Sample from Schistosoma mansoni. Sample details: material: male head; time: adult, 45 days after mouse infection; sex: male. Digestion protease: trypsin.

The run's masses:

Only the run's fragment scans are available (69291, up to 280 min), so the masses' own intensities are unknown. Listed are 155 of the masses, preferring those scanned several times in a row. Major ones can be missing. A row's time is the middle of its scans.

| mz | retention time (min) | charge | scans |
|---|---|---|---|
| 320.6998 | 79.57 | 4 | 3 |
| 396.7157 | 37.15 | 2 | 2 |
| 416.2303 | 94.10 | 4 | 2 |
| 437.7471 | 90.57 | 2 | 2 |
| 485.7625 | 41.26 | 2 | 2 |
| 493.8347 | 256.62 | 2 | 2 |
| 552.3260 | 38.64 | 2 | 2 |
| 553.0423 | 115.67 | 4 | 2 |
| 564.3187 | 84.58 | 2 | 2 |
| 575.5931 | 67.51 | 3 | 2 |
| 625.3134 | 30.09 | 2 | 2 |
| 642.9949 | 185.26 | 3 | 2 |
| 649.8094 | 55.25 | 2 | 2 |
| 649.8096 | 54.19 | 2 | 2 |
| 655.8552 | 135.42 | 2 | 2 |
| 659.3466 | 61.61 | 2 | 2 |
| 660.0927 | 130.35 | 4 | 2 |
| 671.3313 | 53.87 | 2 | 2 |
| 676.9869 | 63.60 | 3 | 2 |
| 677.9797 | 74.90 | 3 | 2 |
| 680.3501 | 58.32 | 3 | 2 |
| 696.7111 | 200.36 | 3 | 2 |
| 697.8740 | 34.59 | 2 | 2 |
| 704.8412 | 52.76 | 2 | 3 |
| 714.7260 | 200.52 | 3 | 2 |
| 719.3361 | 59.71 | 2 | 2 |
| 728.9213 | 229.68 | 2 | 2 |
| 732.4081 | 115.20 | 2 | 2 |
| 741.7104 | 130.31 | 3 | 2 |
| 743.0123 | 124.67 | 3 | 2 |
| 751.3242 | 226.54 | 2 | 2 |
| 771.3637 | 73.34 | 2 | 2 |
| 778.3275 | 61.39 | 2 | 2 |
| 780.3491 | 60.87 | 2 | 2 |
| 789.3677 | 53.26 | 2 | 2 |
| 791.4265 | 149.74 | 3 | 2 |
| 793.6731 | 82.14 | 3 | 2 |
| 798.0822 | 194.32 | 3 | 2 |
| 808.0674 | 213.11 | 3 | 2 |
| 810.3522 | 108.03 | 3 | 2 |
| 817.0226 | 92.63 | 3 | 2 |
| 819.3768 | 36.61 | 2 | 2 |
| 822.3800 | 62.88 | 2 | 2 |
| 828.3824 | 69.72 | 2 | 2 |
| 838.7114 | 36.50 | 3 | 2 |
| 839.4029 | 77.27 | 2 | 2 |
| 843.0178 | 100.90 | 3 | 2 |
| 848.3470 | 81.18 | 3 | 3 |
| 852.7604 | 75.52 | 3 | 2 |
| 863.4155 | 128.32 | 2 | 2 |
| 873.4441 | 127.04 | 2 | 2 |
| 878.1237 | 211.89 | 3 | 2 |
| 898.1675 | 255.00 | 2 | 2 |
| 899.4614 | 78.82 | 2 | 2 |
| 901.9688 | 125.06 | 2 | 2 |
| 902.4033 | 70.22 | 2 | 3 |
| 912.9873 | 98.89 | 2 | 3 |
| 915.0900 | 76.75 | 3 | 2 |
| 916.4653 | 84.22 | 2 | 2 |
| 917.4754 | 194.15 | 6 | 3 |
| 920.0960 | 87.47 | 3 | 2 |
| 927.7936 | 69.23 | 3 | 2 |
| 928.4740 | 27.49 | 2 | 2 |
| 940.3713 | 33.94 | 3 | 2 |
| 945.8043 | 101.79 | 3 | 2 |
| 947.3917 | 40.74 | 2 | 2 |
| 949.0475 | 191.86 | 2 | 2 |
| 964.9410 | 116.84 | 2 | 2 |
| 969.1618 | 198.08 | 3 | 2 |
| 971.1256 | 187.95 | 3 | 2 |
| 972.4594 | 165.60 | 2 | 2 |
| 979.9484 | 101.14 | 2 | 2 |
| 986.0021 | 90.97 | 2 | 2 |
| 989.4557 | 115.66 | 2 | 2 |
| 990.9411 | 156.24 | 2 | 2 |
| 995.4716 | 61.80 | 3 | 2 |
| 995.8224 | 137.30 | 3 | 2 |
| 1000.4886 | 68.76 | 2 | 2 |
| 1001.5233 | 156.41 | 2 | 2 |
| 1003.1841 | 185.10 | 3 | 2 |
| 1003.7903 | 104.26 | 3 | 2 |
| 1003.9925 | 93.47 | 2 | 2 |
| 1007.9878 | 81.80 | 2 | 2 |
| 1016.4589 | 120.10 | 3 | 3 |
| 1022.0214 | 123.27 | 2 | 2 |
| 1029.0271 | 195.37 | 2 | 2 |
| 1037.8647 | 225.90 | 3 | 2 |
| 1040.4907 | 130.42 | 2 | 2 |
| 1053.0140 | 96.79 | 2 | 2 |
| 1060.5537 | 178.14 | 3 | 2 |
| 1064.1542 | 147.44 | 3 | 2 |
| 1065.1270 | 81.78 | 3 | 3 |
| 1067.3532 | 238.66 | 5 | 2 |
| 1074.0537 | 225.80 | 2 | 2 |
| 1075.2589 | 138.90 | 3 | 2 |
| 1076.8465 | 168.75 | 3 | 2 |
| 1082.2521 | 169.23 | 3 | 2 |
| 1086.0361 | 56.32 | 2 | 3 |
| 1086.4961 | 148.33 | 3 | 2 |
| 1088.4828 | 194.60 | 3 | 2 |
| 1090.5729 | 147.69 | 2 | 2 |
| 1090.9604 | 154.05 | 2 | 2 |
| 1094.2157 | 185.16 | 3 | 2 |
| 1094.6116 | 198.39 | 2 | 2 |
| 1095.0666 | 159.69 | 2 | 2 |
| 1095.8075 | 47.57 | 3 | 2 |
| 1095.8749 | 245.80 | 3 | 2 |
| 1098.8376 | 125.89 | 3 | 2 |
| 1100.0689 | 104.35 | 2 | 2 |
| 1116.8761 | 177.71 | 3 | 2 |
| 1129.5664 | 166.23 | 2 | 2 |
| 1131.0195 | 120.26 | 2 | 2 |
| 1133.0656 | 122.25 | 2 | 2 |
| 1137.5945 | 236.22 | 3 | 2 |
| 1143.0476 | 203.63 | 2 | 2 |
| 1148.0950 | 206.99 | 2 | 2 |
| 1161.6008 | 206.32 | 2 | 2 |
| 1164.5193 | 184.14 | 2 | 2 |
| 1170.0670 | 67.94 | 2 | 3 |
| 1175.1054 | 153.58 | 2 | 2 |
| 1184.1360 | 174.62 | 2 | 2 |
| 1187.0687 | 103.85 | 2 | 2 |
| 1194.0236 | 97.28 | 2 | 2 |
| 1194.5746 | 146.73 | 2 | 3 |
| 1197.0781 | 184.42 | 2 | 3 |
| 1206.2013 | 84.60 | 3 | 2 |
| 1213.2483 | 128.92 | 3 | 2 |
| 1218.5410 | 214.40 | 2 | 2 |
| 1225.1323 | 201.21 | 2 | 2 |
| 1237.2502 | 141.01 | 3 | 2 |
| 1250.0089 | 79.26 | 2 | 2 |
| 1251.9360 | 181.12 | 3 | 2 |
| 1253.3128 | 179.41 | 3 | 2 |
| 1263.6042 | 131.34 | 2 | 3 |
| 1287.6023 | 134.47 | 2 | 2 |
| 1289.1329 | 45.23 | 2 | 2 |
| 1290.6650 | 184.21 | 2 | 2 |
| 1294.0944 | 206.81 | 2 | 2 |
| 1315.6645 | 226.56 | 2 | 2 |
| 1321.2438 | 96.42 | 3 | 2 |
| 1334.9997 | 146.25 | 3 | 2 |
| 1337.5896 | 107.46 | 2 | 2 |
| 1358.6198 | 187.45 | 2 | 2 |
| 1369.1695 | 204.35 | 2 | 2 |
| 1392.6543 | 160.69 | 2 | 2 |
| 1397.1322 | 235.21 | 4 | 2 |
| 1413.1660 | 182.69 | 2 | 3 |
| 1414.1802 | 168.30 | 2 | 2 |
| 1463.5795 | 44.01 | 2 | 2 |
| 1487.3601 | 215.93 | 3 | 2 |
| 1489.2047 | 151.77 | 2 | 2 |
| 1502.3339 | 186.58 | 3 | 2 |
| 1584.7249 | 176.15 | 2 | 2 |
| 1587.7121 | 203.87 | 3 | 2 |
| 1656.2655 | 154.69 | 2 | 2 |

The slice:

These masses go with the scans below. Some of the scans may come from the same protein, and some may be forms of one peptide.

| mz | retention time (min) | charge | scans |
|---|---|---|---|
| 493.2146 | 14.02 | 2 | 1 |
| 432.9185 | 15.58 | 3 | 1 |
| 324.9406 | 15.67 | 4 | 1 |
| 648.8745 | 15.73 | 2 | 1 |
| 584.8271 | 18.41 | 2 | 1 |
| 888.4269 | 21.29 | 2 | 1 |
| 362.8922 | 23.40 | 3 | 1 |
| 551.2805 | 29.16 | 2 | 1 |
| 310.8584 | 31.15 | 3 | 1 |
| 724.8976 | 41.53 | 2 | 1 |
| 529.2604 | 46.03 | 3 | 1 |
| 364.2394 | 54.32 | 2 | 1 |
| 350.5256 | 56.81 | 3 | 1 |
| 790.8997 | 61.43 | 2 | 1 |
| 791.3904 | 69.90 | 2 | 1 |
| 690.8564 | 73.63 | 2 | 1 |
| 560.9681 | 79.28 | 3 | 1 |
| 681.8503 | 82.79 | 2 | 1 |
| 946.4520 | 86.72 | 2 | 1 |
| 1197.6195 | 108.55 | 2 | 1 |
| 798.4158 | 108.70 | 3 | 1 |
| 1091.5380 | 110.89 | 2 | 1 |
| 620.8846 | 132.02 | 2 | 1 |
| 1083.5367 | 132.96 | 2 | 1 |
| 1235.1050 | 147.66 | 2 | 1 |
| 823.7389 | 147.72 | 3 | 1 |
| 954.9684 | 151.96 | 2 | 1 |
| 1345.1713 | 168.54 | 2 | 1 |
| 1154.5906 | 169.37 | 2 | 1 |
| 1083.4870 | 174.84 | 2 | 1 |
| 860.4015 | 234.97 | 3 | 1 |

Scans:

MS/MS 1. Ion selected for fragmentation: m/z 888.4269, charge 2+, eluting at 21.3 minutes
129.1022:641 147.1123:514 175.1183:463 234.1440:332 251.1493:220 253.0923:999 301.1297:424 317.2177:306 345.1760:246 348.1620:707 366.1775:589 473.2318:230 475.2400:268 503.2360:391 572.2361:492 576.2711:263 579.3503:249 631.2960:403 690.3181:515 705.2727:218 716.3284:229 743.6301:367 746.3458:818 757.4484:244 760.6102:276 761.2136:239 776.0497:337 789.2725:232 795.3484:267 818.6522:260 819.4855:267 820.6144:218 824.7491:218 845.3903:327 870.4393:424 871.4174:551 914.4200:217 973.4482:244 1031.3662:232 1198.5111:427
Fragment ions: 147.11 (y1 +K) | 234.14 (y2 +S) | 576.27 (y5 +NNN) | 690.32 (y6 +N) | 253.09 (b2 +HD) | 366.18 (b3 +L) | 503.24 (b4 +H) | 631.30 (b5 +Q) | 845.39 (b7 +VD) | 973.45 (b8 +Q) | 129.10 (y1-18) | 914.42 (y8-17) | 348.16 (b3-18) | 475.24 (a4)
Call: HDLHQVDQINNNNSK
Conf.: high, 99%
Next best: none found

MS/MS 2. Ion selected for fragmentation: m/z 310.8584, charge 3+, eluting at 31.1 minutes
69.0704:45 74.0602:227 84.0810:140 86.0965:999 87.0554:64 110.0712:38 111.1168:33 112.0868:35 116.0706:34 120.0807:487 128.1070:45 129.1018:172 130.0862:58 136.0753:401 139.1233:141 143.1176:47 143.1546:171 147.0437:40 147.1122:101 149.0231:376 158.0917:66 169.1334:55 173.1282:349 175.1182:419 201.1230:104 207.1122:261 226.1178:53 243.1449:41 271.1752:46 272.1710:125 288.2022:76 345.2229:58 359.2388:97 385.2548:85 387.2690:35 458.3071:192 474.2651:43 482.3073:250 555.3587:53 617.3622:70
Fragment ions: 147.11 (y1 +K) | 74.06 (y1(2+)) | 617.36 (y5) | 201.12 (b2 +LS) | 129.10 (y1-18) | 130.09 (y1-17) | 173.13 (a2) | 84.08 (imm K-17) | 86.10 (imm L/I) | 87.06 (imm N)
Call: LSIDINKK
Conf.: medium, 75%
Next best: none found

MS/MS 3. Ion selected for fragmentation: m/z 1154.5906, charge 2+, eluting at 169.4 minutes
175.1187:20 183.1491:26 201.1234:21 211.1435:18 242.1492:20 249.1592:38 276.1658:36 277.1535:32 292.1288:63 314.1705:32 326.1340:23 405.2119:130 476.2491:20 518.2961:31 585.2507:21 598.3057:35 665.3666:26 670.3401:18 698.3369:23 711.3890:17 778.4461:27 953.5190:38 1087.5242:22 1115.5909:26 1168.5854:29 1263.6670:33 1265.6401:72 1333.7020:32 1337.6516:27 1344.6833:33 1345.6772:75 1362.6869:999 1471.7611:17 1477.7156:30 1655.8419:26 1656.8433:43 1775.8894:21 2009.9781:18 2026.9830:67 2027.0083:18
Fragment ions: 175.12 (y1 +R) | 276.17 (y2 +T) | 665.37 (y5 +FLE) | 778.45 (y6 +I) | 1168.59 (y10) | 1265.64 (y11 +P) | 1362.69 (y12 +P) | 1477.72 (y13 +D) | 277.15 (b2 +IY) | 405.21 (b3 +Q) | 518.30 (b4 +L) | 1344.68 (y12-18) | 249.16 (a2) | 242.15 (int QL) | 292.13 (int YQ) | 314.17 (int LAE) | 476.25 (int YQLA) | 585.25 (int PPSSSE)
Call: IYQLAELDPPSSSEIFLETR
Conf.: high, 99%
Next best: none found

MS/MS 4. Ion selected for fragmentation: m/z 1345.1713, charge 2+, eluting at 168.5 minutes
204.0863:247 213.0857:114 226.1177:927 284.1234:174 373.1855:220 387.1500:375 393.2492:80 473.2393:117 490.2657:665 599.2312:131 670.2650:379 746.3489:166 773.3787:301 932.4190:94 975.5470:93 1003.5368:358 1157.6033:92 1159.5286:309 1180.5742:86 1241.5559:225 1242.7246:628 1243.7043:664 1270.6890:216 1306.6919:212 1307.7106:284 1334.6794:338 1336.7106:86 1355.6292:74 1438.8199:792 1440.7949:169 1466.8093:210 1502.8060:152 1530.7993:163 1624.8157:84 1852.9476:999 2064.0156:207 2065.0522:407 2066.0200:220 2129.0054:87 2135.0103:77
Fragment ions: 490.27 (y4) | 773.38 (y7 +PDA) | 1159.53 (y11) | 1355.63 (y13 +PV) | 1334.68 (b11) | 1530.80 (b13 +PV) | 2129.01 (b19) | 473.24 (y4-17) | 1241.56 (y12-17) | 1157.60 (b10-64) | 1270.69 (b11-64) | 1466.81 (b13-64) | 1852.95 (b17-64) | 1306.69 (a11) | 1502.81 (a13) | 284.12 (int PDA) | 373.19 (int PQF) | 387.15 (int PSSD)
Call: YM[Oxidation]RPLLYNPGIPVPSSDPDAPQFV
Conf.: low, 60%
Next best: none found

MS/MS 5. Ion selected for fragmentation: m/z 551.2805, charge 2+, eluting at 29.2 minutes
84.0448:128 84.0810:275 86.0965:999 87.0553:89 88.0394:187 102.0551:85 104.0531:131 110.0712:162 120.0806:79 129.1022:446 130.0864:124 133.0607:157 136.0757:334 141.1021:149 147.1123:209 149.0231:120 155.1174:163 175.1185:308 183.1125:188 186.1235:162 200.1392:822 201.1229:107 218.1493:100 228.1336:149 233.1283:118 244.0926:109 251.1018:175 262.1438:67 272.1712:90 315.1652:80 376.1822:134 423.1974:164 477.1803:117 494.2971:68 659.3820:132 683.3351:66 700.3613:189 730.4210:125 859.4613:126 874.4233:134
Fragment ions: 147.11 (y1 +K) | 376.18 (y3 +ND) | 700.36 (y6 +PNL) | 874.42 (y8 +SS) | 228.13 (b2 +NI) | 315.17 (b3 +S) | 129.10 (y1-18) | 130.09 (y1-17) | 683.34 (y6-17) | 87.06 (a1) | 200.14 (a2) | 183.11 (int IS-18) | 201.12 (int IS) | 84.08 (imm K-17) | 86.10 (imm L/I) | 88.04 (imm D)
Call: NISSPNLNDK
Conf.: high, 99%
Next best: none found

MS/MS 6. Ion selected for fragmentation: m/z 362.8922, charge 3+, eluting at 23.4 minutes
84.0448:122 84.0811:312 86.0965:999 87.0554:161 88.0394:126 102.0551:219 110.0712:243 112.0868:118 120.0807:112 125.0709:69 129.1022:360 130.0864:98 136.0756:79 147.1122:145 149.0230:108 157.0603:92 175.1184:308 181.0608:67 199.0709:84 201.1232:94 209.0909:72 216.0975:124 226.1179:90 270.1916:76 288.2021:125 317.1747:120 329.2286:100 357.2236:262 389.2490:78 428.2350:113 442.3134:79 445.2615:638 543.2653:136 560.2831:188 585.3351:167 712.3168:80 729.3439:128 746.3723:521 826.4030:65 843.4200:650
Fragment ions: 147.11 (y1 +K) | 389.25 (y3 +NK) | 270.19 (b2 +RL) | 357.22 (b3 +S) | 585.34 (b5 +ID) | 129.10 (y1-18) | 130.09 (y1-17) | 329.23 (a3) | 84.08 (imm K-17) | 86.10 (imm L/I) | 87.06 (imm N) | 88.04 (imm D) | 112.09 (imm R-17)
Call: RLSIDINKK
Conf.: high, 99%
Next best: none found

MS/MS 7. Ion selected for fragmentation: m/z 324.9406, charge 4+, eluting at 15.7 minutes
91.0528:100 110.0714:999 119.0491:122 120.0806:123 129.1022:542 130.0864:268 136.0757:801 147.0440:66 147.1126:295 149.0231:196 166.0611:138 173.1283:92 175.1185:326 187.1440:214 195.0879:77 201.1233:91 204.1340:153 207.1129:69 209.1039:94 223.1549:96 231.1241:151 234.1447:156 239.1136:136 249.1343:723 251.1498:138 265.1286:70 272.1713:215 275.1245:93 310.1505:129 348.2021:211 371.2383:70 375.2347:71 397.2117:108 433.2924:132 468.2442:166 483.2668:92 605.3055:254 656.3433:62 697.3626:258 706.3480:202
Fragment ions: 147.11 (y1 +K) | 234.14 (y2 +S) | 397.21 (y3 +Y) | 468.24 (y4 +A) | 605.31 (y5 +H) | 706.35 (y6 +T) | 129.10 (y1-18) | 130.09 (y1-17) | 249.13 (b2-17) | 348.20 (b3-17) | 209.10 (int HA) | 239.11 (int TH) | 310.15 (int THA) | 110.07 (imm H) | 136.08 (imm Y)
Call: KHVIITHAYSK
Conf.: high, 99%
Next best: none found

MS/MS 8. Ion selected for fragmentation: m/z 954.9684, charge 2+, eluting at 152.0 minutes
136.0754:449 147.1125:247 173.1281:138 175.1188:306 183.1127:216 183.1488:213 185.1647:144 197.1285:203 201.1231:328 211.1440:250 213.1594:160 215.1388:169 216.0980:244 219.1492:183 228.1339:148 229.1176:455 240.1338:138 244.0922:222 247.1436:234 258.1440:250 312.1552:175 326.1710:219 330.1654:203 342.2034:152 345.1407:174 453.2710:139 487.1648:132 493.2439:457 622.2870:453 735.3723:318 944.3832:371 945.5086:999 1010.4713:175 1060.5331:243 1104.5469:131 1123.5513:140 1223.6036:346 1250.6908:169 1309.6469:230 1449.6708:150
Fragment ions: 147.11 (y1 +K) | 493.24 (y4 +SMQ) | 622.29 (y5 +E) | 735.37 (y6 +I) | 945.51 (y8 +PL) | 1060.53 (y9 +D) | 1223.60 (y10 +Y) | 229.12 (b2 +LD) | 342.20 (b3 +I) | 258.14 (y2-17) | 1449.67 (y12-17) | 201.12 (a2) | 183.15 (int PL-28) | 197.13 (int IT-18) | 211.14 (int PL) | 215.14 (int IT) | 216.10 (int TN) | 244.09 (int NE) | 312.16 (int DIT-18) | 326.17 (int DPL) | 330.17 (int DIT) | 345.14 (int TNE) | 453.27 (int PLIE) | 136.08 (imm Y)
Call: LDITNEYDPLIESMQK
Conf.: high, 99%
Next best: none found

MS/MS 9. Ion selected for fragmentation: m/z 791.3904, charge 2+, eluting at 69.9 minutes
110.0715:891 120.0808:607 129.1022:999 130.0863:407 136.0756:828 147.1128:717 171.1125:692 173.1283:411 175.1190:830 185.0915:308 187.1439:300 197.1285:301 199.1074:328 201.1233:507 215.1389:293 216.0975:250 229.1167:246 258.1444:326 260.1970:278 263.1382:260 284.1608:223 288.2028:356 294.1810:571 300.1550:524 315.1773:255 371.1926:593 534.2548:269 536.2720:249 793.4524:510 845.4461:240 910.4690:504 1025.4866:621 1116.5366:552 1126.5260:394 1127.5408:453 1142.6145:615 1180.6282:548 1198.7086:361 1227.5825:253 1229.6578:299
Fragment ions: 147.11 (y1 +K) | 294.18 (y2 +F) | 910.47 (y8) | 1025.49 (y9 +N[Deamidated]) | 1126.53 (y10 +T) | 1227.58 (y11 +T) | 171.11 (b2 +LG) | 258.14 (b3 +S) | 129.10 (y1-18) | 130.09 (y1-17) | 300.16 (int PTT) | 120.08 (imm F)
Call: LGSPTTN[Deamidated]SSSNQLFK
Conf.: fairly high, 95%
Next best: none found

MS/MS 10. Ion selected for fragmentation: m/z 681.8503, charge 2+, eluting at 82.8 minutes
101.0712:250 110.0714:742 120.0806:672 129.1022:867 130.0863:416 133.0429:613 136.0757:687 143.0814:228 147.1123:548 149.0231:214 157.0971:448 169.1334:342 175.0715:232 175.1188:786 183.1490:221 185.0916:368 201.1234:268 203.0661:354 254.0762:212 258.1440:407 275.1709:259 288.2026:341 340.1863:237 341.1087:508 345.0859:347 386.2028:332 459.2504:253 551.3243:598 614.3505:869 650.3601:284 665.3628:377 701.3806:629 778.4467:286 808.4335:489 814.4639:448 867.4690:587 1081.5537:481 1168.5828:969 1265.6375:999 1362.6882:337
Compared with scan 3, the neutral mass is about 945.48 Da lighter. The peaks in common include scan 3's y1, y5, y6, y10 and y11.
Fragment ions: 175.12 (y1 +R) | 665.36 (y5) | 778.45 (y6 +I) | 1081.55 (y9 +SSE) | 1168.58 (y10 +S) | 1265.64 (y11 +P) | 1362.69 (p) | 120.08 (imm F)
Call: PPSSSEIFLETR
Conf.: high, 99%
Next best: none found

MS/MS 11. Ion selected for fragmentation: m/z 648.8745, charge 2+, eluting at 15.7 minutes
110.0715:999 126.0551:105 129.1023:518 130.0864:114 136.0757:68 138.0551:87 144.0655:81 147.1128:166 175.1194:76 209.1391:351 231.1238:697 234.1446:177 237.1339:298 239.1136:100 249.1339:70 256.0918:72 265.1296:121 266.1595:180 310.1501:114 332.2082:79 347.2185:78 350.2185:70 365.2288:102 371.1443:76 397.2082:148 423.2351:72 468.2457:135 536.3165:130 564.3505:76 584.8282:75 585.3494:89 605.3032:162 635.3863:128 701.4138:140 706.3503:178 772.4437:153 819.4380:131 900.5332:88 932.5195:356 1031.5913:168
Same neutral mass as scan 7, in a different charge state and at about the same time. The peaks in common include that scan's y1, y2, y3, y4, y5 and y6.
Fragment ions: 147.11 (y1 +K) | 234.14 (y2 +S) | 397.21 (y3 +Y) | 468.25 (y4 +A) | 605.30 (y5 +H) | 706.35 (y6 +T) | 819.44 (y7 +I) | 932.52 (y8 +I) | 1031.59 (y9 +V) | 584.83 (y10(2+) +H) | 266.16 (b2 +KH) | 365.23 (b3 +V) | 900.53 (b8) | 129.10 (y1-18) | 130.09 (y1-17) | 249.13 (b2-17) | 347.22 (b3-18) | 209.14 (int HV-28) | 237.13 (int HV) | 239.11 (int TH) | 310.15 (int THA) | 350.22 (int HVI) | 423.24 (int ITHA) | 110.07 (imm H) | 136.08 (imm Y)
Call: KHVIITHAYSK
Conf.: high, 99%
Next best: none found

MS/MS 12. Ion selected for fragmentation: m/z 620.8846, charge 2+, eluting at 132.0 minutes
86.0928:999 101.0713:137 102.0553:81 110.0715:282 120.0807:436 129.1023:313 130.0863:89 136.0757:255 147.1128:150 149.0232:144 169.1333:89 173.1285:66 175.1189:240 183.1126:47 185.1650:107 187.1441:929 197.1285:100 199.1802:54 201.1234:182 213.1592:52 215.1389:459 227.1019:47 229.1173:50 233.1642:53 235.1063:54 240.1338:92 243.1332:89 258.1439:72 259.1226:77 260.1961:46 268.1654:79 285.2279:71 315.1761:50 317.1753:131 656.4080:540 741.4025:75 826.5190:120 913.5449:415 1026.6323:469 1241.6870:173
Fragment ions: 175.12 (y1 +R) | 656.41 (y6) | 826.52 (y8 +GL) | 913.54 (y9 +S) | 1026.63 (y10 +L) | 215.14 (b2 +TI) | 197.13 (b2-18) | 187.14 (a2) | 173.13 (int LS-28) | 183.11 (int LS-18) | 201.12 (int LS) | 240.13 (int LSG-18) | 258.14 (int LSG) | 268.17 (int GLP)
Call: TILSGLPVALTR
Conf.: fairly high, 90%
Next best: none found

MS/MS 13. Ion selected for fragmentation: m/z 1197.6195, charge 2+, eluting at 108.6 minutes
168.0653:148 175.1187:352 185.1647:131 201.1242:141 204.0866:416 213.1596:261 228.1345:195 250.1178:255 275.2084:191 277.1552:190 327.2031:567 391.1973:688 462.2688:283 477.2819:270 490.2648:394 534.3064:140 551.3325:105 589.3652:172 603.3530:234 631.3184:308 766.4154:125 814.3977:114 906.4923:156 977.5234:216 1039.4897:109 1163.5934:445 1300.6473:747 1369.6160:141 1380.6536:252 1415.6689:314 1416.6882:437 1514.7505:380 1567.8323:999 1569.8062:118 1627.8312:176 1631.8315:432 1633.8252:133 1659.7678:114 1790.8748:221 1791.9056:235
Fragment ions: 275.21 (y2 +KK) | 589.37 (y5 +SNL) | 906.49 (y8 +TTD) | 977.52 (y9 +A) | 1163.59 (y11 +GE) | 1300.65 (y12 +H) | 1415.67 (y13 +D) | 1514.75 (y14 +V) | 1627.83 (y15 +I) | 1790.87 (y16 +Y) | 213.16 (b2 +VL) | 327.20 (b3 +N) | 490.26 (b4 +Y) | 603.35 (b5 +L) | 766.42 (b6 +Y) | 185.16 (a2) | 462.27 (a4) | 228.13 (int LN) | 277.16 (int YL) | 391.20 (int LNY)
Call: VLNYLYIVDHGEATTDSNLKK via the M+1 peak
Conf.: high, 99%
Next best: none found

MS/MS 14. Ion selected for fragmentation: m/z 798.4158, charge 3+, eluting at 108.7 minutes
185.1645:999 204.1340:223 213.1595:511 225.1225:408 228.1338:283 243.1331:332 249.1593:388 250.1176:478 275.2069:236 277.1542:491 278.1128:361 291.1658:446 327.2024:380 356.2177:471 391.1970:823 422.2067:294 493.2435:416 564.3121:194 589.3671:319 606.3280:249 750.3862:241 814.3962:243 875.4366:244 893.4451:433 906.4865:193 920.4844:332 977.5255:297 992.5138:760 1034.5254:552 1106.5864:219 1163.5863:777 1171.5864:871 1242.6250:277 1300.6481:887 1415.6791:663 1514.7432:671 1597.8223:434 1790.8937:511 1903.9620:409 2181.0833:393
Fragment ions: 275.21 (y2 +KK) | 589.37 (y5 +SNL) | 906.49 (y8 +TTD) | 977.53 (y9 +A) | 1163.59 (y11 +GE) | 1300.65 (y12 +H) | 1415.68 (y13 +D) | 1514.74 (y14 +V) | 1790.89 (y16 +YI) | 1903.96 (y17 +L) | 2181.08 (y19 +NY) | 213.16 (b2 +VL) | 327.20 (b3 +N) | 185.16 (a2) | 228.13 (int LN) | 249.16 (int YL-28) | 250.12 (int NY-28) | 277.15 (int YL) | 278.11 (int NY) | 391.20 (int LNY)
Call: VLNYLYIVDHGEATTDSNLKK
Conf.: high, 99%
Next best: none found

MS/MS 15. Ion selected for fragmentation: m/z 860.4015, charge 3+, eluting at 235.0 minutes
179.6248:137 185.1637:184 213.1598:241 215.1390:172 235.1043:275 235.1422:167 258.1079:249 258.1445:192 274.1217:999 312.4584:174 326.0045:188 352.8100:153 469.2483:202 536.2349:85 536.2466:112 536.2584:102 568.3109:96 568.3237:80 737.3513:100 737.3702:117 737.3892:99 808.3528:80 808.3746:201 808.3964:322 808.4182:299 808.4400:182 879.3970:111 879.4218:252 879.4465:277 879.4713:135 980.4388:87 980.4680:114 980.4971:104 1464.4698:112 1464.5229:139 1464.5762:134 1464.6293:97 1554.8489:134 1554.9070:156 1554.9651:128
Fragment ions: none
Call: no reliable match

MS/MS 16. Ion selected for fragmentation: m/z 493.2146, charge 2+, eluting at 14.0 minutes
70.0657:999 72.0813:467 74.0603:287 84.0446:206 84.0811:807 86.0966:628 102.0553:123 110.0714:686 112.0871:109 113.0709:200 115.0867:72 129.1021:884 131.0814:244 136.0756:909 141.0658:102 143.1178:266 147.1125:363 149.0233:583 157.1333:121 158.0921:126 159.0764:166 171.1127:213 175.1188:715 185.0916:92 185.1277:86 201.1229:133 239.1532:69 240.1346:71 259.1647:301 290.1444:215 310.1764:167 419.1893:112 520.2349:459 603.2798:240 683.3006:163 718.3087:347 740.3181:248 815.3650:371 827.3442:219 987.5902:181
Fragment ions: 175.12 (y1 +R) | 290.14 (y2 +D) | 419.19 (y3 +E) | 520.23 (y4 +T) | 683.30 (y5 +Y) | 740.32 (y6 +G) | 827.34 (y7 +S) | 159.08 (b2 +GT) | 158.09 (y1-17) | 141.07 (b2-18) | 131.08 (a2) | 74.06 (imm T) | 84.04 (imm E-18) | 102.06 (imm E) | 112.09 (imm R-17) | 136.08 (imm Y)
Call: GTSGYTEDR
Conf.: high, 99%
Next best: none found

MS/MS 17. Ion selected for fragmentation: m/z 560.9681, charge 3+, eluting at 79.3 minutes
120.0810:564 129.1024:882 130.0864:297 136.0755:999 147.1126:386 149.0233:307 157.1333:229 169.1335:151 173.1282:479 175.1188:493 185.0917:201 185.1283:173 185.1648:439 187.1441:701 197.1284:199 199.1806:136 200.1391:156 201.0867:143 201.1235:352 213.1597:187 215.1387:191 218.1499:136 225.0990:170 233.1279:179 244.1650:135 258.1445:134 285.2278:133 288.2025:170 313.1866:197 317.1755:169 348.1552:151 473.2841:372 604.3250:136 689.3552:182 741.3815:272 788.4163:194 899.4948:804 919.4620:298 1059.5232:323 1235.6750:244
Fragment ions: 175.12 (y1 +R) | 288.20 (y2 +L) | 473.28 (y4 +QG) | 689.36 (y6 +TD) | 899.49 (y8 +PI) | 1059.52 (y9 +C[Carbamidomethyl]) | 213.16 (b2 +VL) | 185.16 (a2)
Call: VLAISHC[Carbamidomethyl]PITDQGLR via the M+1 peak
Conf.: fairly high, 90%
Next best: none found

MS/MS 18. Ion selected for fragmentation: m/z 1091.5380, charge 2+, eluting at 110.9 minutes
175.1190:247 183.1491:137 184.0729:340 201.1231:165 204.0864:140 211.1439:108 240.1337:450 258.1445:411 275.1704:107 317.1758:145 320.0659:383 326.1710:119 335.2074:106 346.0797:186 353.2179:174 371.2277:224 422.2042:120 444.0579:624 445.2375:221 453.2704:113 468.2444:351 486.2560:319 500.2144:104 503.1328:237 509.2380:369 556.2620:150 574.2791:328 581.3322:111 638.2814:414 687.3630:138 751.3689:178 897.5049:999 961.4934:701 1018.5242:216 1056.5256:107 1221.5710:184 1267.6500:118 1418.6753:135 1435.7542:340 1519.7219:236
Fragment ions: 275.17 (y2 +QK) | 422.20 (y3 +M[Oxidation]) | 509.24 (y4 +S) | 638.28 (y5 +E) | 751.37 (y6 +I) | 961.49 (y8 +PL) | 258.14 (b2 +EK) | 371.23 (b3 +L) | 486.26 (b4 +D) | 1221.57 (b10) | 445.24 (y4-64) | 574.28 (y5-64) | 687.36 (y6-64) | 897.50 (y8-64) | 1418.68 (y12-64) | 1519.72 (y13-64) | 240.13 (b2-18) | 353.22 (b3-18) | 468.24 (b4-18) | 581.33 (b5-18) | 183.15 (int PL-28) | 211.14 (int PL) | 326.17 (int DPL) | 453.27 (int PLIE)
Call: EKLDITNEYDPLIESM[Oxidation]QK
Conf.: high, 99%
Next best: none found

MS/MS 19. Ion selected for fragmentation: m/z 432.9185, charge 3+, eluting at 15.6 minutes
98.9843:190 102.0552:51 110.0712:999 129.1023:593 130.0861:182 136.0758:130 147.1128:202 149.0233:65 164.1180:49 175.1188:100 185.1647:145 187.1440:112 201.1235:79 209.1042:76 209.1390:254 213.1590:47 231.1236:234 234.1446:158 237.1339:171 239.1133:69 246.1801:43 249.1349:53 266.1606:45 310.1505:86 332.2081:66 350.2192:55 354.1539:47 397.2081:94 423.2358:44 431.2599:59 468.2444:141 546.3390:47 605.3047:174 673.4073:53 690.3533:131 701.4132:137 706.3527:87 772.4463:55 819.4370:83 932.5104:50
Same neutral mass as scan 7, at another charge and at about the same time. The peaks in common include that scan's y1, y2, y3, y4, y5 and y6.
Fragment ions: 147.11 (y1 +K) | 234.14 (y2 +S) | 397.21 (y3 +Y) | 468.24 (y4 +A) | 605.30 (y5 +H) | 706.35 (y6 +T) | 819.44 (y7 +I) | 266.16 (b2 +KH) | 129.10 (y1-18) | 130.09 (y1-17) | 249.13 (b2-17) | 185.16 (int VI-28) | 209.10 (int HA) | 209.14 (int HV-28) | 213.16 (int VI) | 237.13 (int HV) | 239.11 (int TH) | 310.15 (int THA) | 350.22 (int HVI) | 423.24 (int ITHA) | 110.07 (imm H) | 136.08 (imm Y)
Call: KHVIITHAYSK
Conf.: high, 99%
Next best: none found

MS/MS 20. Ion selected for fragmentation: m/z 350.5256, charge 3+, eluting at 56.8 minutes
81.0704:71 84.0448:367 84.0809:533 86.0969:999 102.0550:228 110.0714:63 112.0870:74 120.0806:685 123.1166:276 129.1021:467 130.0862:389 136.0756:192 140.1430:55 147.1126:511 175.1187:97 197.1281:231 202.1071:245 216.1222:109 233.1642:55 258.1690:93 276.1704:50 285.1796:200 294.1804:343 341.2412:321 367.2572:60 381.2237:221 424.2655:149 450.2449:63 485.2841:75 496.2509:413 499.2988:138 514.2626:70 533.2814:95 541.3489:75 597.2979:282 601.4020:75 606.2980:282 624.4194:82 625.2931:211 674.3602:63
Fragment ions: 147.11 (y1 +K) | 294.18 (y2 +F) | 514.26 (b4) | 129.10 (y1-18) | 130.09 (y1-17) | 276.17 (y2-18) | 381.22 (b3-18) | 496.25 (b4-18) | 625.29 (b5-18) | 102.06 (a1) | 84.04 (imm E-18) | 84.08 (imm K-17) | 86.10 (imm L/I) | 112.09 (imm R-17) | 120.08 (imm F)
Call: ELRDELFK
Conf.: fairly high, 90%
Next best: none found

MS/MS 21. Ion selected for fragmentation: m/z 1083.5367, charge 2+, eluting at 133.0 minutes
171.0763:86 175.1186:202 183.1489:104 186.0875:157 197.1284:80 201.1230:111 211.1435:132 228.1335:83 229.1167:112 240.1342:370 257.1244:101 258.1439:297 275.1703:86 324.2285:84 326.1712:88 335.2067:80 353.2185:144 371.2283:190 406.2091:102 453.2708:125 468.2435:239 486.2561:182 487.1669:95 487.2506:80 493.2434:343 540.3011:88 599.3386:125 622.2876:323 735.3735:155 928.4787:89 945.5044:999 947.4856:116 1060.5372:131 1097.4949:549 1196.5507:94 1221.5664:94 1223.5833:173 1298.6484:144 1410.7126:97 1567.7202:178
Compared with scan 18, the neutral mass is about 16.00 Da lighter. The peaks in common include that scan's b2, b3, b4, b10 and y2. Shifted by that mass: scan 18's y3 to 406.21, y4 to 493.24, y5 to 622.29, y6 to 735.37, y8 to 945.50.
Fragment ions: 275.17 (y2 +QK) | 406.21 (y3 +M) | 493.24 (y4 +S) | 622.29 (y5 +E) | 735.37 (y6 +I) | 945.50 (y8 +PL) | 1060.54 (y9 +D) | 1223.58 (y10 +Y) | 1567.72 (y13 +TNE) | 258.14 (b2 +EK) | 371.23 (b3 +L) | 486.26 (b4 +D) | 599.34 (b5 +I) | 1221.57 (b10) | 928.48 (y8-17) | 240.13 (b2-18) | 353.22 (b3-18) | 468.24 (b4-18) | 183.15 (int PL-28) | 201.12 (int LD-28) | 211.14 (int PL) | 229.12 (int LD) | 324.23 (int PLI) | 326.17 (int DPL) | 453.27 (int PLIE) | 540.30 (int PLIES)
Call: EKLDITNEYDPLIESMQK
Conf.: high, 99%
Next best: none found

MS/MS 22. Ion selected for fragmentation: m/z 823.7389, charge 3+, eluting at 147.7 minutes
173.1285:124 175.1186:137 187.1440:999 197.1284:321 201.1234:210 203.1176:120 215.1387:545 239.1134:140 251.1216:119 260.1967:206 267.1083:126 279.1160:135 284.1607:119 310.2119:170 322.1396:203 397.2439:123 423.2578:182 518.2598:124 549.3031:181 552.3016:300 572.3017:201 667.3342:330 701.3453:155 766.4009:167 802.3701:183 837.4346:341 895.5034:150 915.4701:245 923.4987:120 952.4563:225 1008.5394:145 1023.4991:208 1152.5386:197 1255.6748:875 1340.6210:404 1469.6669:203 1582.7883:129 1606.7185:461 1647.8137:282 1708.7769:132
Fragment ions: 260.20 (y2 +LK) | 423.26 (y3 +Y) | 552.30 (y4 +E) | 667.33 (y5 +D) | 766.40 (y6 +V) | 837.43 (y7 +A) | 952.46 (y8 +D) | 1023.50 (y9 +A) | 1152.54 (y10 +E) | 1340.62 (y12 +ST) | 1469.67 (y13 +E) | 1606.72 (y14 +H) | 215.14 (b2 +IT) | 197.13 (b2-18) | 310.21 (b3-18) | 397.24 (b4-18) | 187.14 (a2) | 173.13 (int IS-28) | 201.12 (int IS) | 239.11 (int TH) | 267.11 (int HE) | 322.14 (int SYA)
Call: ITISYAITHESTEADAVDEYLK
Conf.: high, 99%
Next best: none found

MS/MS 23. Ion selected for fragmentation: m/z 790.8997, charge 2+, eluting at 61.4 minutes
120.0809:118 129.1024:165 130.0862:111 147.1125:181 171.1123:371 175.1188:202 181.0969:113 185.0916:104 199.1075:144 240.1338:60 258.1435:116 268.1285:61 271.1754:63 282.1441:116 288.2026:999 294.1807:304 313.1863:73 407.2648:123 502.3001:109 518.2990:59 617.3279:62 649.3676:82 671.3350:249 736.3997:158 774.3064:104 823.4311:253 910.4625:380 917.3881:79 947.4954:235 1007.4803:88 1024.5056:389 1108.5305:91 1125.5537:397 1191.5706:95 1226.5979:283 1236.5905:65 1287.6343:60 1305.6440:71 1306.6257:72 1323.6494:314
Compared with scan 9, this peptide measures about 0.98 Da lighter. Recurring here: scan 9's b2, b3, y1, y2 and y8. Shifted by that mass: that scan's y9 to 1024.51, y10 to 1125.55, y11 to 1226.60.
Fragment ions: 147.11 (y1 +K) | 294.18 (y2 +F) | 407.26 (y3 +L) | 649.37 (y5 +NQ) | 736.40 (y6 +S) | 823.43 (y7 +S) | 910.46 (y8 +S) | 1024.51 (y9 +N) | 1125.55 (y10 +T) | 1226.60 (y11 +T) | 1323.65 (y12 +P) | 171.11 (b2 +LG) | 258.14 (b3 +S) | 671.34 (b7) | 129.10 (y1-18) | 130.09 (y1-17) | 518.30 (y4-17) | 1007.48 (y9-17) | 1108.53 (y10-17) | 1305.64 (y12-18) | 1306.63 (y12-17) | 240.13 (b3-18) | 181.10 (int PT-18) | 185.09 (int SP) | 199.11 (int PT) | 120.08 (imm F)
Call: LGSPTTNSSSNQLFK
Conf.: high, 99%
Next best: none found

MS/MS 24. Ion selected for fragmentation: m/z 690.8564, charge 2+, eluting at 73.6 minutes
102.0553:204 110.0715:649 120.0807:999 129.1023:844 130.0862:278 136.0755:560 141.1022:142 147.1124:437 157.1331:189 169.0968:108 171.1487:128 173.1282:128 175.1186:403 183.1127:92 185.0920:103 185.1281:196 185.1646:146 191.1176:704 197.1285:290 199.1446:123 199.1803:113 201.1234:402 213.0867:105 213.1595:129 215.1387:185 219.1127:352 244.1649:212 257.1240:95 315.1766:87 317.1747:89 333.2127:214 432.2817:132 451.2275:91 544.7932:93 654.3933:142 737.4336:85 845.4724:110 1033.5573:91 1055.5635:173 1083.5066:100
Fragment ions: 147.11 (y1 +K) | 333.21 (y3 +SV) | 432.28 (y4 +V) | 845.47 (y8) | 1033.56 (y10 +TS) | 219.11 (b2 +AF) | 129.10 (y1-18) | 130.09 (y1-17) | 191.12 (a2) | 102.06 (imm E) | 120.08 (imm F)
Call: AFETSGENIVSVK
Conf.: high, 99%
Next best: none found

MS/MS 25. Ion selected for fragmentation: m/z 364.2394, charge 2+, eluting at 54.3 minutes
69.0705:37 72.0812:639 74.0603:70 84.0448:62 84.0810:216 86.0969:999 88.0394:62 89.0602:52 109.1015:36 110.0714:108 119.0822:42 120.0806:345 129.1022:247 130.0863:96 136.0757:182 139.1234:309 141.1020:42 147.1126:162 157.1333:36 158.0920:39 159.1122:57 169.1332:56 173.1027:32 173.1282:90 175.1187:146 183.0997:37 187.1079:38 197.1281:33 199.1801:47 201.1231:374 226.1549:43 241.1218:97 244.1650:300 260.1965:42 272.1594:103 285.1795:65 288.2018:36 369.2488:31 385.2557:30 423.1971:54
Fragment ions: 147.11 (y1 +K) | 244.17 (y2 +P) | 187.11 (b2 +VS) | 129.10 (y1-18) | 130.09 (y1-17) | 226.15 (y2-18) | 159.11 (a2) | 173.13 (int SL-28) | 201.12 (int SL) | 272.16 (int SLA) | 72.08 (imm V) | 84.08 (imm K-17) | 86.10 (imm L/I)
Call: VSLAIPK
Conf.: fairly high, 95%
Next best: none found

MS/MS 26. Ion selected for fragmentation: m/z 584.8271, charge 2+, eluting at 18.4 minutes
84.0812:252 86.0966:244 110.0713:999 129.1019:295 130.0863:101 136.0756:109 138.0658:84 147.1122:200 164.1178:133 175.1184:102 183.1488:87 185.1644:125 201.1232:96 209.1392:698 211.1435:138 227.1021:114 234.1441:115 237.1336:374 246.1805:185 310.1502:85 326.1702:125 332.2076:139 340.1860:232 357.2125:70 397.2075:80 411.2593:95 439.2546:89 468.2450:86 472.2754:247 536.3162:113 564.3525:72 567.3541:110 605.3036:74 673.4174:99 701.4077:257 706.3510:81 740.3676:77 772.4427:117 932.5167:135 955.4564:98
Compared with scan 7, the neutral mass is about 128.09 Da lighter. Recurring here: scan 7's y1, y2, y3, y4, y5 and y6.
Fragment ions: 147.11 (y1 +K) | 234.14 (y2 +S) | 397.21 (y3 +Y) | 468.25 (y4 +A) | 605.30 (y5 +H) | 706.35 (y6 +T) | 932.52 (y8 +II) | 237.13 (b2 +HV) | 564.35 (b5 +IIT) | 701.41 (b6 +H) | 772.44 (b7 +A) | 129.10 (y1-18) | 130.09 (y1-17) | 332.21 (b3-18) | 209.14 (a2) | 673.42 (a6) | 310.15 (int THA) | 84.08 (imm K-17) | 86.10 (imm L/I) | 110.07 (imm H) | 136.08 (imm Y)
Call: HVIITHAYSK
Conf.: high, 99%
Next best: none found

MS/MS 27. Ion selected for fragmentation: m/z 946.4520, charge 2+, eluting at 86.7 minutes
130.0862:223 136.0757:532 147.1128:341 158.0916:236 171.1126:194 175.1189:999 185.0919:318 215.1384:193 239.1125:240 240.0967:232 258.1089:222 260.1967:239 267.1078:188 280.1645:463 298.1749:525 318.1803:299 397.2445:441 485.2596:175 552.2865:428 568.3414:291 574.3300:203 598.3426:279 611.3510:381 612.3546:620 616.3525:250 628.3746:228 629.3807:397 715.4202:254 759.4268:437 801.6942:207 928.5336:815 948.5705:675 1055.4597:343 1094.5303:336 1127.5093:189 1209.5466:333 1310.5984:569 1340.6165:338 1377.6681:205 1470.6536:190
Fragment ions: 147.11 (y1 +K) | 260.20 (y2 +L) | 552.29 (b5) | 1055.46 (b10) | 1340.62 (b13 +AVD) | 130.09 (y1-17) | 136.08 (imm Y)
Call: AITHESTEADAVDEYLK
Conf.: medium, 75%
Next best: none found

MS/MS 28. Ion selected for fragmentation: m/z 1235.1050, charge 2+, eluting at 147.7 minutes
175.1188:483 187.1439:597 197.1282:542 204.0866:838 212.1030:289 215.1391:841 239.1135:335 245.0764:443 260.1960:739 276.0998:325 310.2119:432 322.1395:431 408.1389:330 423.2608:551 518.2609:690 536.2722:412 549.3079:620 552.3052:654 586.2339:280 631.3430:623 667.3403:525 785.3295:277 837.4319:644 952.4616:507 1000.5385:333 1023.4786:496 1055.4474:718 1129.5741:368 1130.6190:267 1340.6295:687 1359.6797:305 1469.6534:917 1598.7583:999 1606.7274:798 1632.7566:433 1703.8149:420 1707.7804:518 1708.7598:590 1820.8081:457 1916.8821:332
The same neutral mass as scan 22, in a different charge state and at about the same time. The peaks in common include that scan's y3, y4, y5, y7, y8, y12, y13 and y14.
Fragment ions: 260.20 (y2 +LK) | 423.26 (y3 +Y) | 552.31 (y4 +E) | 667.34 (y5 +D) | 837.43 (y7 +AV) | 952.46 (y8 +D) | 1340.63 (y12) | 1469.65 (y13 +E) | 1606.73 (y14 +H) | 1707.78 (y15 +T) | 215.14 (b2 +IT) | 1000.54 (b9) | 1129.57 (b10 +E) | 1632.76 (b15) | 1703.81 (b16 +A) | 197.13 (b2-18) | 310.21 (b3-18) | 631.34 (b6-18) | 187.14 (a2) | 239.11 (int TH) | 245.08 (int DE) | 322.14 (int SYA) | 408.14 (int DEY)
Call: ITISYAITHESTEADAVDEYLK
Conf.: high, 99%
Next best: none found

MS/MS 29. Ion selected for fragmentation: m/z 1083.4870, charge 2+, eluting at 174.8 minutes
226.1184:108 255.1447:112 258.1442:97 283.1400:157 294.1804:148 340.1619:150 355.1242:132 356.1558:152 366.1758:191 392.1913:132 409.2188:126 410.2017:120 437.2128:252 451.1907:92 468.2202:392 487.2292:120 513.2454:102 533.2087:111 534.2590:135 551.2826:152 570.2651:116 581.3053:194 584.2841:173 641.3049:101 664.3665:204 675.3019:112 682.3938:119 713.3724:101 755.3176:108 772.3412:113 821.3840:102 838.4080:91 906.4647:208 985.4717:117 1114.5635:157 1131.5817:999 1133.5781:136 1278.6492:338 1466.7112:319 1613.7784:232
Fragment ions: none
Call: unidentified

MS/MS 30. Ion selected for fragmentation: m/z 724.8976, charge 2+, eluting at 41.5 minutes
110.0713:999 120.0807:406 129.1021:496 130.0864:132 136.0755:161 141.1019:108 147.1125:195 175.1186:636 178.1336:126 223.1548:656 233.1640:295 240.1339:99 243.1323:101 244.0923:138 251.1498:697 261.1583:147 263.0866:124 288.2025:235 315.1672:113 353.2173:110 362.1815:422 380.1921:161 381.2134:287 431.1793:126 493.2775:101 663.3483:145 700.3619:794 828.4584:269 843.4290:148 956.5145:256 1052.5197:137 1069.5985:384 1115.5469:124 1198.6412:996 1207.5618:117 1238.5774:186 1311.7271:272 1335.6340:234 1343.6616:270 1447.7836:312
Fragment ions: 175.12 (y1 +R) | 288.20 (y2 +L) | 700.36 (y6) | 828.46 (y7 +K) | 956.51 (y8 +Q) | 1069.60 (y9 +L) | 1198.64 (y10 +E) | 1311.73 (y11 +L) | 251.15 (b2 +HL) | 380.19 (b3 +E) | 493.28 (b4 +L) | 362.18 (b3-18) | 223.15 (a2) | 243.13 (int LE) | 110.07 (imm H)
Call: HLELQKPGEELR
Conf.: high, 99%
Next best: none found

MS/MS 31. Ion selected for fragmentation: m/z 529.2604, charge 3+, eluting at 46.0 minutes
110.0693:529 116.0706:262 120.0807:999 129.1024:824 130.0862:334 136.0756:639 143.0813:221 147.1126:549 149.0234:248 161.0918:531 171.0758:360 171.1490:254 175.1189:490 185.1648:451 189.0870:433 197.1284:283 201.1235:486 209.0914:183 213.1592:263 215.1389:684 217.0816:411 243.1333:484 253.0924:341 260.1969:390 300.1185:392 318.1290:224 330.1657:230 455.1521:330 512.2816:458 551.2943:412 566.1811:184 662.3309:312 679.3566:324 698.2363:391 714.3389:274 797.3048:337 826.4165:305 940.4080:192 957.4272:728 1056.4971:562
Fragment ions: 147.11 (y1 +K) | 260.20 (y2 +I) | 512.28 (y4 +HD) | 714.34 (y6 +SD) | 957.43 (y8 +NE) | 1056.50 (y9 +V) | 189.09 (b2 +TS) | 318.13 (b3 +E) | 129.10 (y1-18) | 130.09 (y1-17) | 940.41 (y8-17) | 171.08 (b2-18) | 300.12 (b3-18) | 161.09 (a2) | 330.17 (int SEL) | 455.15 (int SDHD) | 110.07 (imm H)
Call: TSELVVNESDHDIK
Conf.: high, 99%
Next best: none found

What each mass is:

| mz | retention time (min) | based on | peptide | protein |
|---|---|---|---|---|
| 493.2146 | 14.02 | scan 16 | GTSGYTEDR | Rab GTPase domain-containing protein (A0A3Q0KDD7) |
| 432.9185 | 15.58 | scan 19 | KHVIITHAYSK | Rab GTPase domain-containing protein (A0A3Q0KDD7) |
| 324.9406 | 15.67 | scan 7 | KHVIITHAYSK | Rab GTPase domain-containing protein (A0A3Q0KDD7) |
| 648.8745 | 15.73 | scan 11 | KHVIITHAYSK | Rab GTPase domain-containing protein (A0A3Q0KDD7) |
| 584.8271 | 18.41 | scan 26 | HVIITHAYSK | Rab GTPase domain-containing protein (A0A3Q0KDD7) |
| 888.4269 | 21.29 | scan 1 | HDLHQVDQINNNNSK | Rab GTPase domain-containing protein (A0A3Q0KDD7) |
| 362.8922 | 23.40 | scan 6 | RLSIDINKK | Rab GTPase domain-containing protein (A0A3Q0KDD7) |
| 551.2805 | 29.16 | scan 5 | NISSPNLNDK | Rab GTPase domain-containing protein (A0A3Q0KDD7) |
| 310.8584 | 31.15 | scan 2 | LSIDINKK (uncertain) | Rab GTPase domain-containing protein (A0A3Q0KDD7), if the peptide is right |
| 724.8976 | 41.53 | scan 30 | HLELQKPGEELR | Rab GTPase domain-containing protein (A0A3Q0KDD7) |
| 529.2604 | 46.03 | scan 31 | TSELVVNESDHDIK | Rab GTPase domain-containing protein (A0A3Q0KDD7) |
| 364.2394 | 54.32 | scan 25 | VSLAIPK | tRNA selenocysteine-associated protein 1 (G4VNR3) |
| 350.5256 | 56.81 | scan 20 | ELRDELFK | Rab GTPase domain-containing protein (A0A3Q0KDD7) |
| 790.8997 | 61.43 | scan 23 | LGSPTTNSSSNQLFK | Rab GTPase domain-containing protein (A0A3Q0KDD7) |
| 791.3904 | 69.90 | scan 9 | LGSPTTN[Deamidated]SSSNQLFK | Rab GTPase domain-containing protein (A0A3Q0KDD7) |
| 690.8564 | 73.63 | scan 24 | AFETSGENIVSVK | tRNA selenocysteine-associated protein 1 (G4VNR3) |
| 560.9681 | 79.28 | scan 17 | VLAISHC[Carbamidomethyl]PITDQGLR via the M+1 peak | - |
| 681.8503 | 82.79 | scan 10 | PPSSSEIFLETR | Rab GTPase domain-containing protein (A0A3Q0KDD7) |
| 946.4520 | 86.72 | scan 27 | AITHESTEADAVDEYLK (uncertain) | Rab GTPase domain-containing protein (A0A3Q0KDD7), if the peptide is right |
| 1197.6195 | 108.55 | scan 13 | VLNYLYIVDHGEATTDSNLKK via the M+1 peak | Rab GTPase domain-containing protein (A0A3Q0KDD7) |
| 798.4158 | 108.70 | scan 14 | VLNYLYIVDHGEATTDSNLKK | Rab GTPase domain-containing protein (A0A3Q0KDD7) |
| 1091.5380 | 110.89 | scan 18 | EKLDITNEYDPLIESM[Oxidation]QK | Rab GTPase domain-containing protein (A0A3Q0KDD7) |
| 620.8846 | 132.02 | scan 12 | TILSGLPVALTR | Rab GTPase domain-containing protein (A0A3Q0KDD7) |
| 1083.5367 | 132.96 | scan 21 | EKLDITNEYDPLIESMQK | Rab GTPase domain-containing protein (A0A3Q0KDD7) |
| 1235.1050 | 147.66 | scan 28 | ITISYAITHESTEADAVDEYLK | Rab GTPase domain-containing protein (A0A3Q0KDD7) |
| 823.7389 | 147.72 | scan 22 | ITISYAITHESTEADAVDEYLK | Rab GTPase domain-containing protein (A0A3Q0KDD7) |
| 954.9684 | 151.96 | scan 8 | LDITNEYDPLIESMQK | Rab GTPase domain-containing protein (A0A3Q0KDD7) |
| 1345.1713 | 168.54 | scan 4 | YM[Oxidation]RPLLYNPGIPVPSSDPDAPQFV (uncertain) | Transmembrane protein (A0A3Q0KRF7), if the peptide is right |
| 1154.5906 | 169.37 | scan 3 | IYQLAELDPPSSSEIFLETR | Rab GTPase domain-containing protein (A0A3Q0KDD7) |
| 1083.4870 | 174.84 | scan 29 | unknown | - |
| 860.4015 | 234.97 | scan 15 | unknown | - |

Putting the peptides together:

- Scans 1, 3, 5, 6, 7, 8, 9, 10, 11, 12, 13, 14, 16, 18, 19, 20, 21, 22, 23, 26, 28, 30 and 31: 17 peptides of Rab GTPase domain-containing protein (A0A3Q0KDD7). These scans cover residues 8-28, 50-61, 102-113, 121-138, 144-160, 168-187, 193-216, 223-246, 273-287, 345-366 and 378-388 of its 396 residues. Scans 2 and 27 may belong here too.
- Scans 24 and 25: 2 peptides of tRNA selenocysteine-associated protein 1 (G4VNR3). These scans cover residues 25-37 and 170-176 of its 348 residues.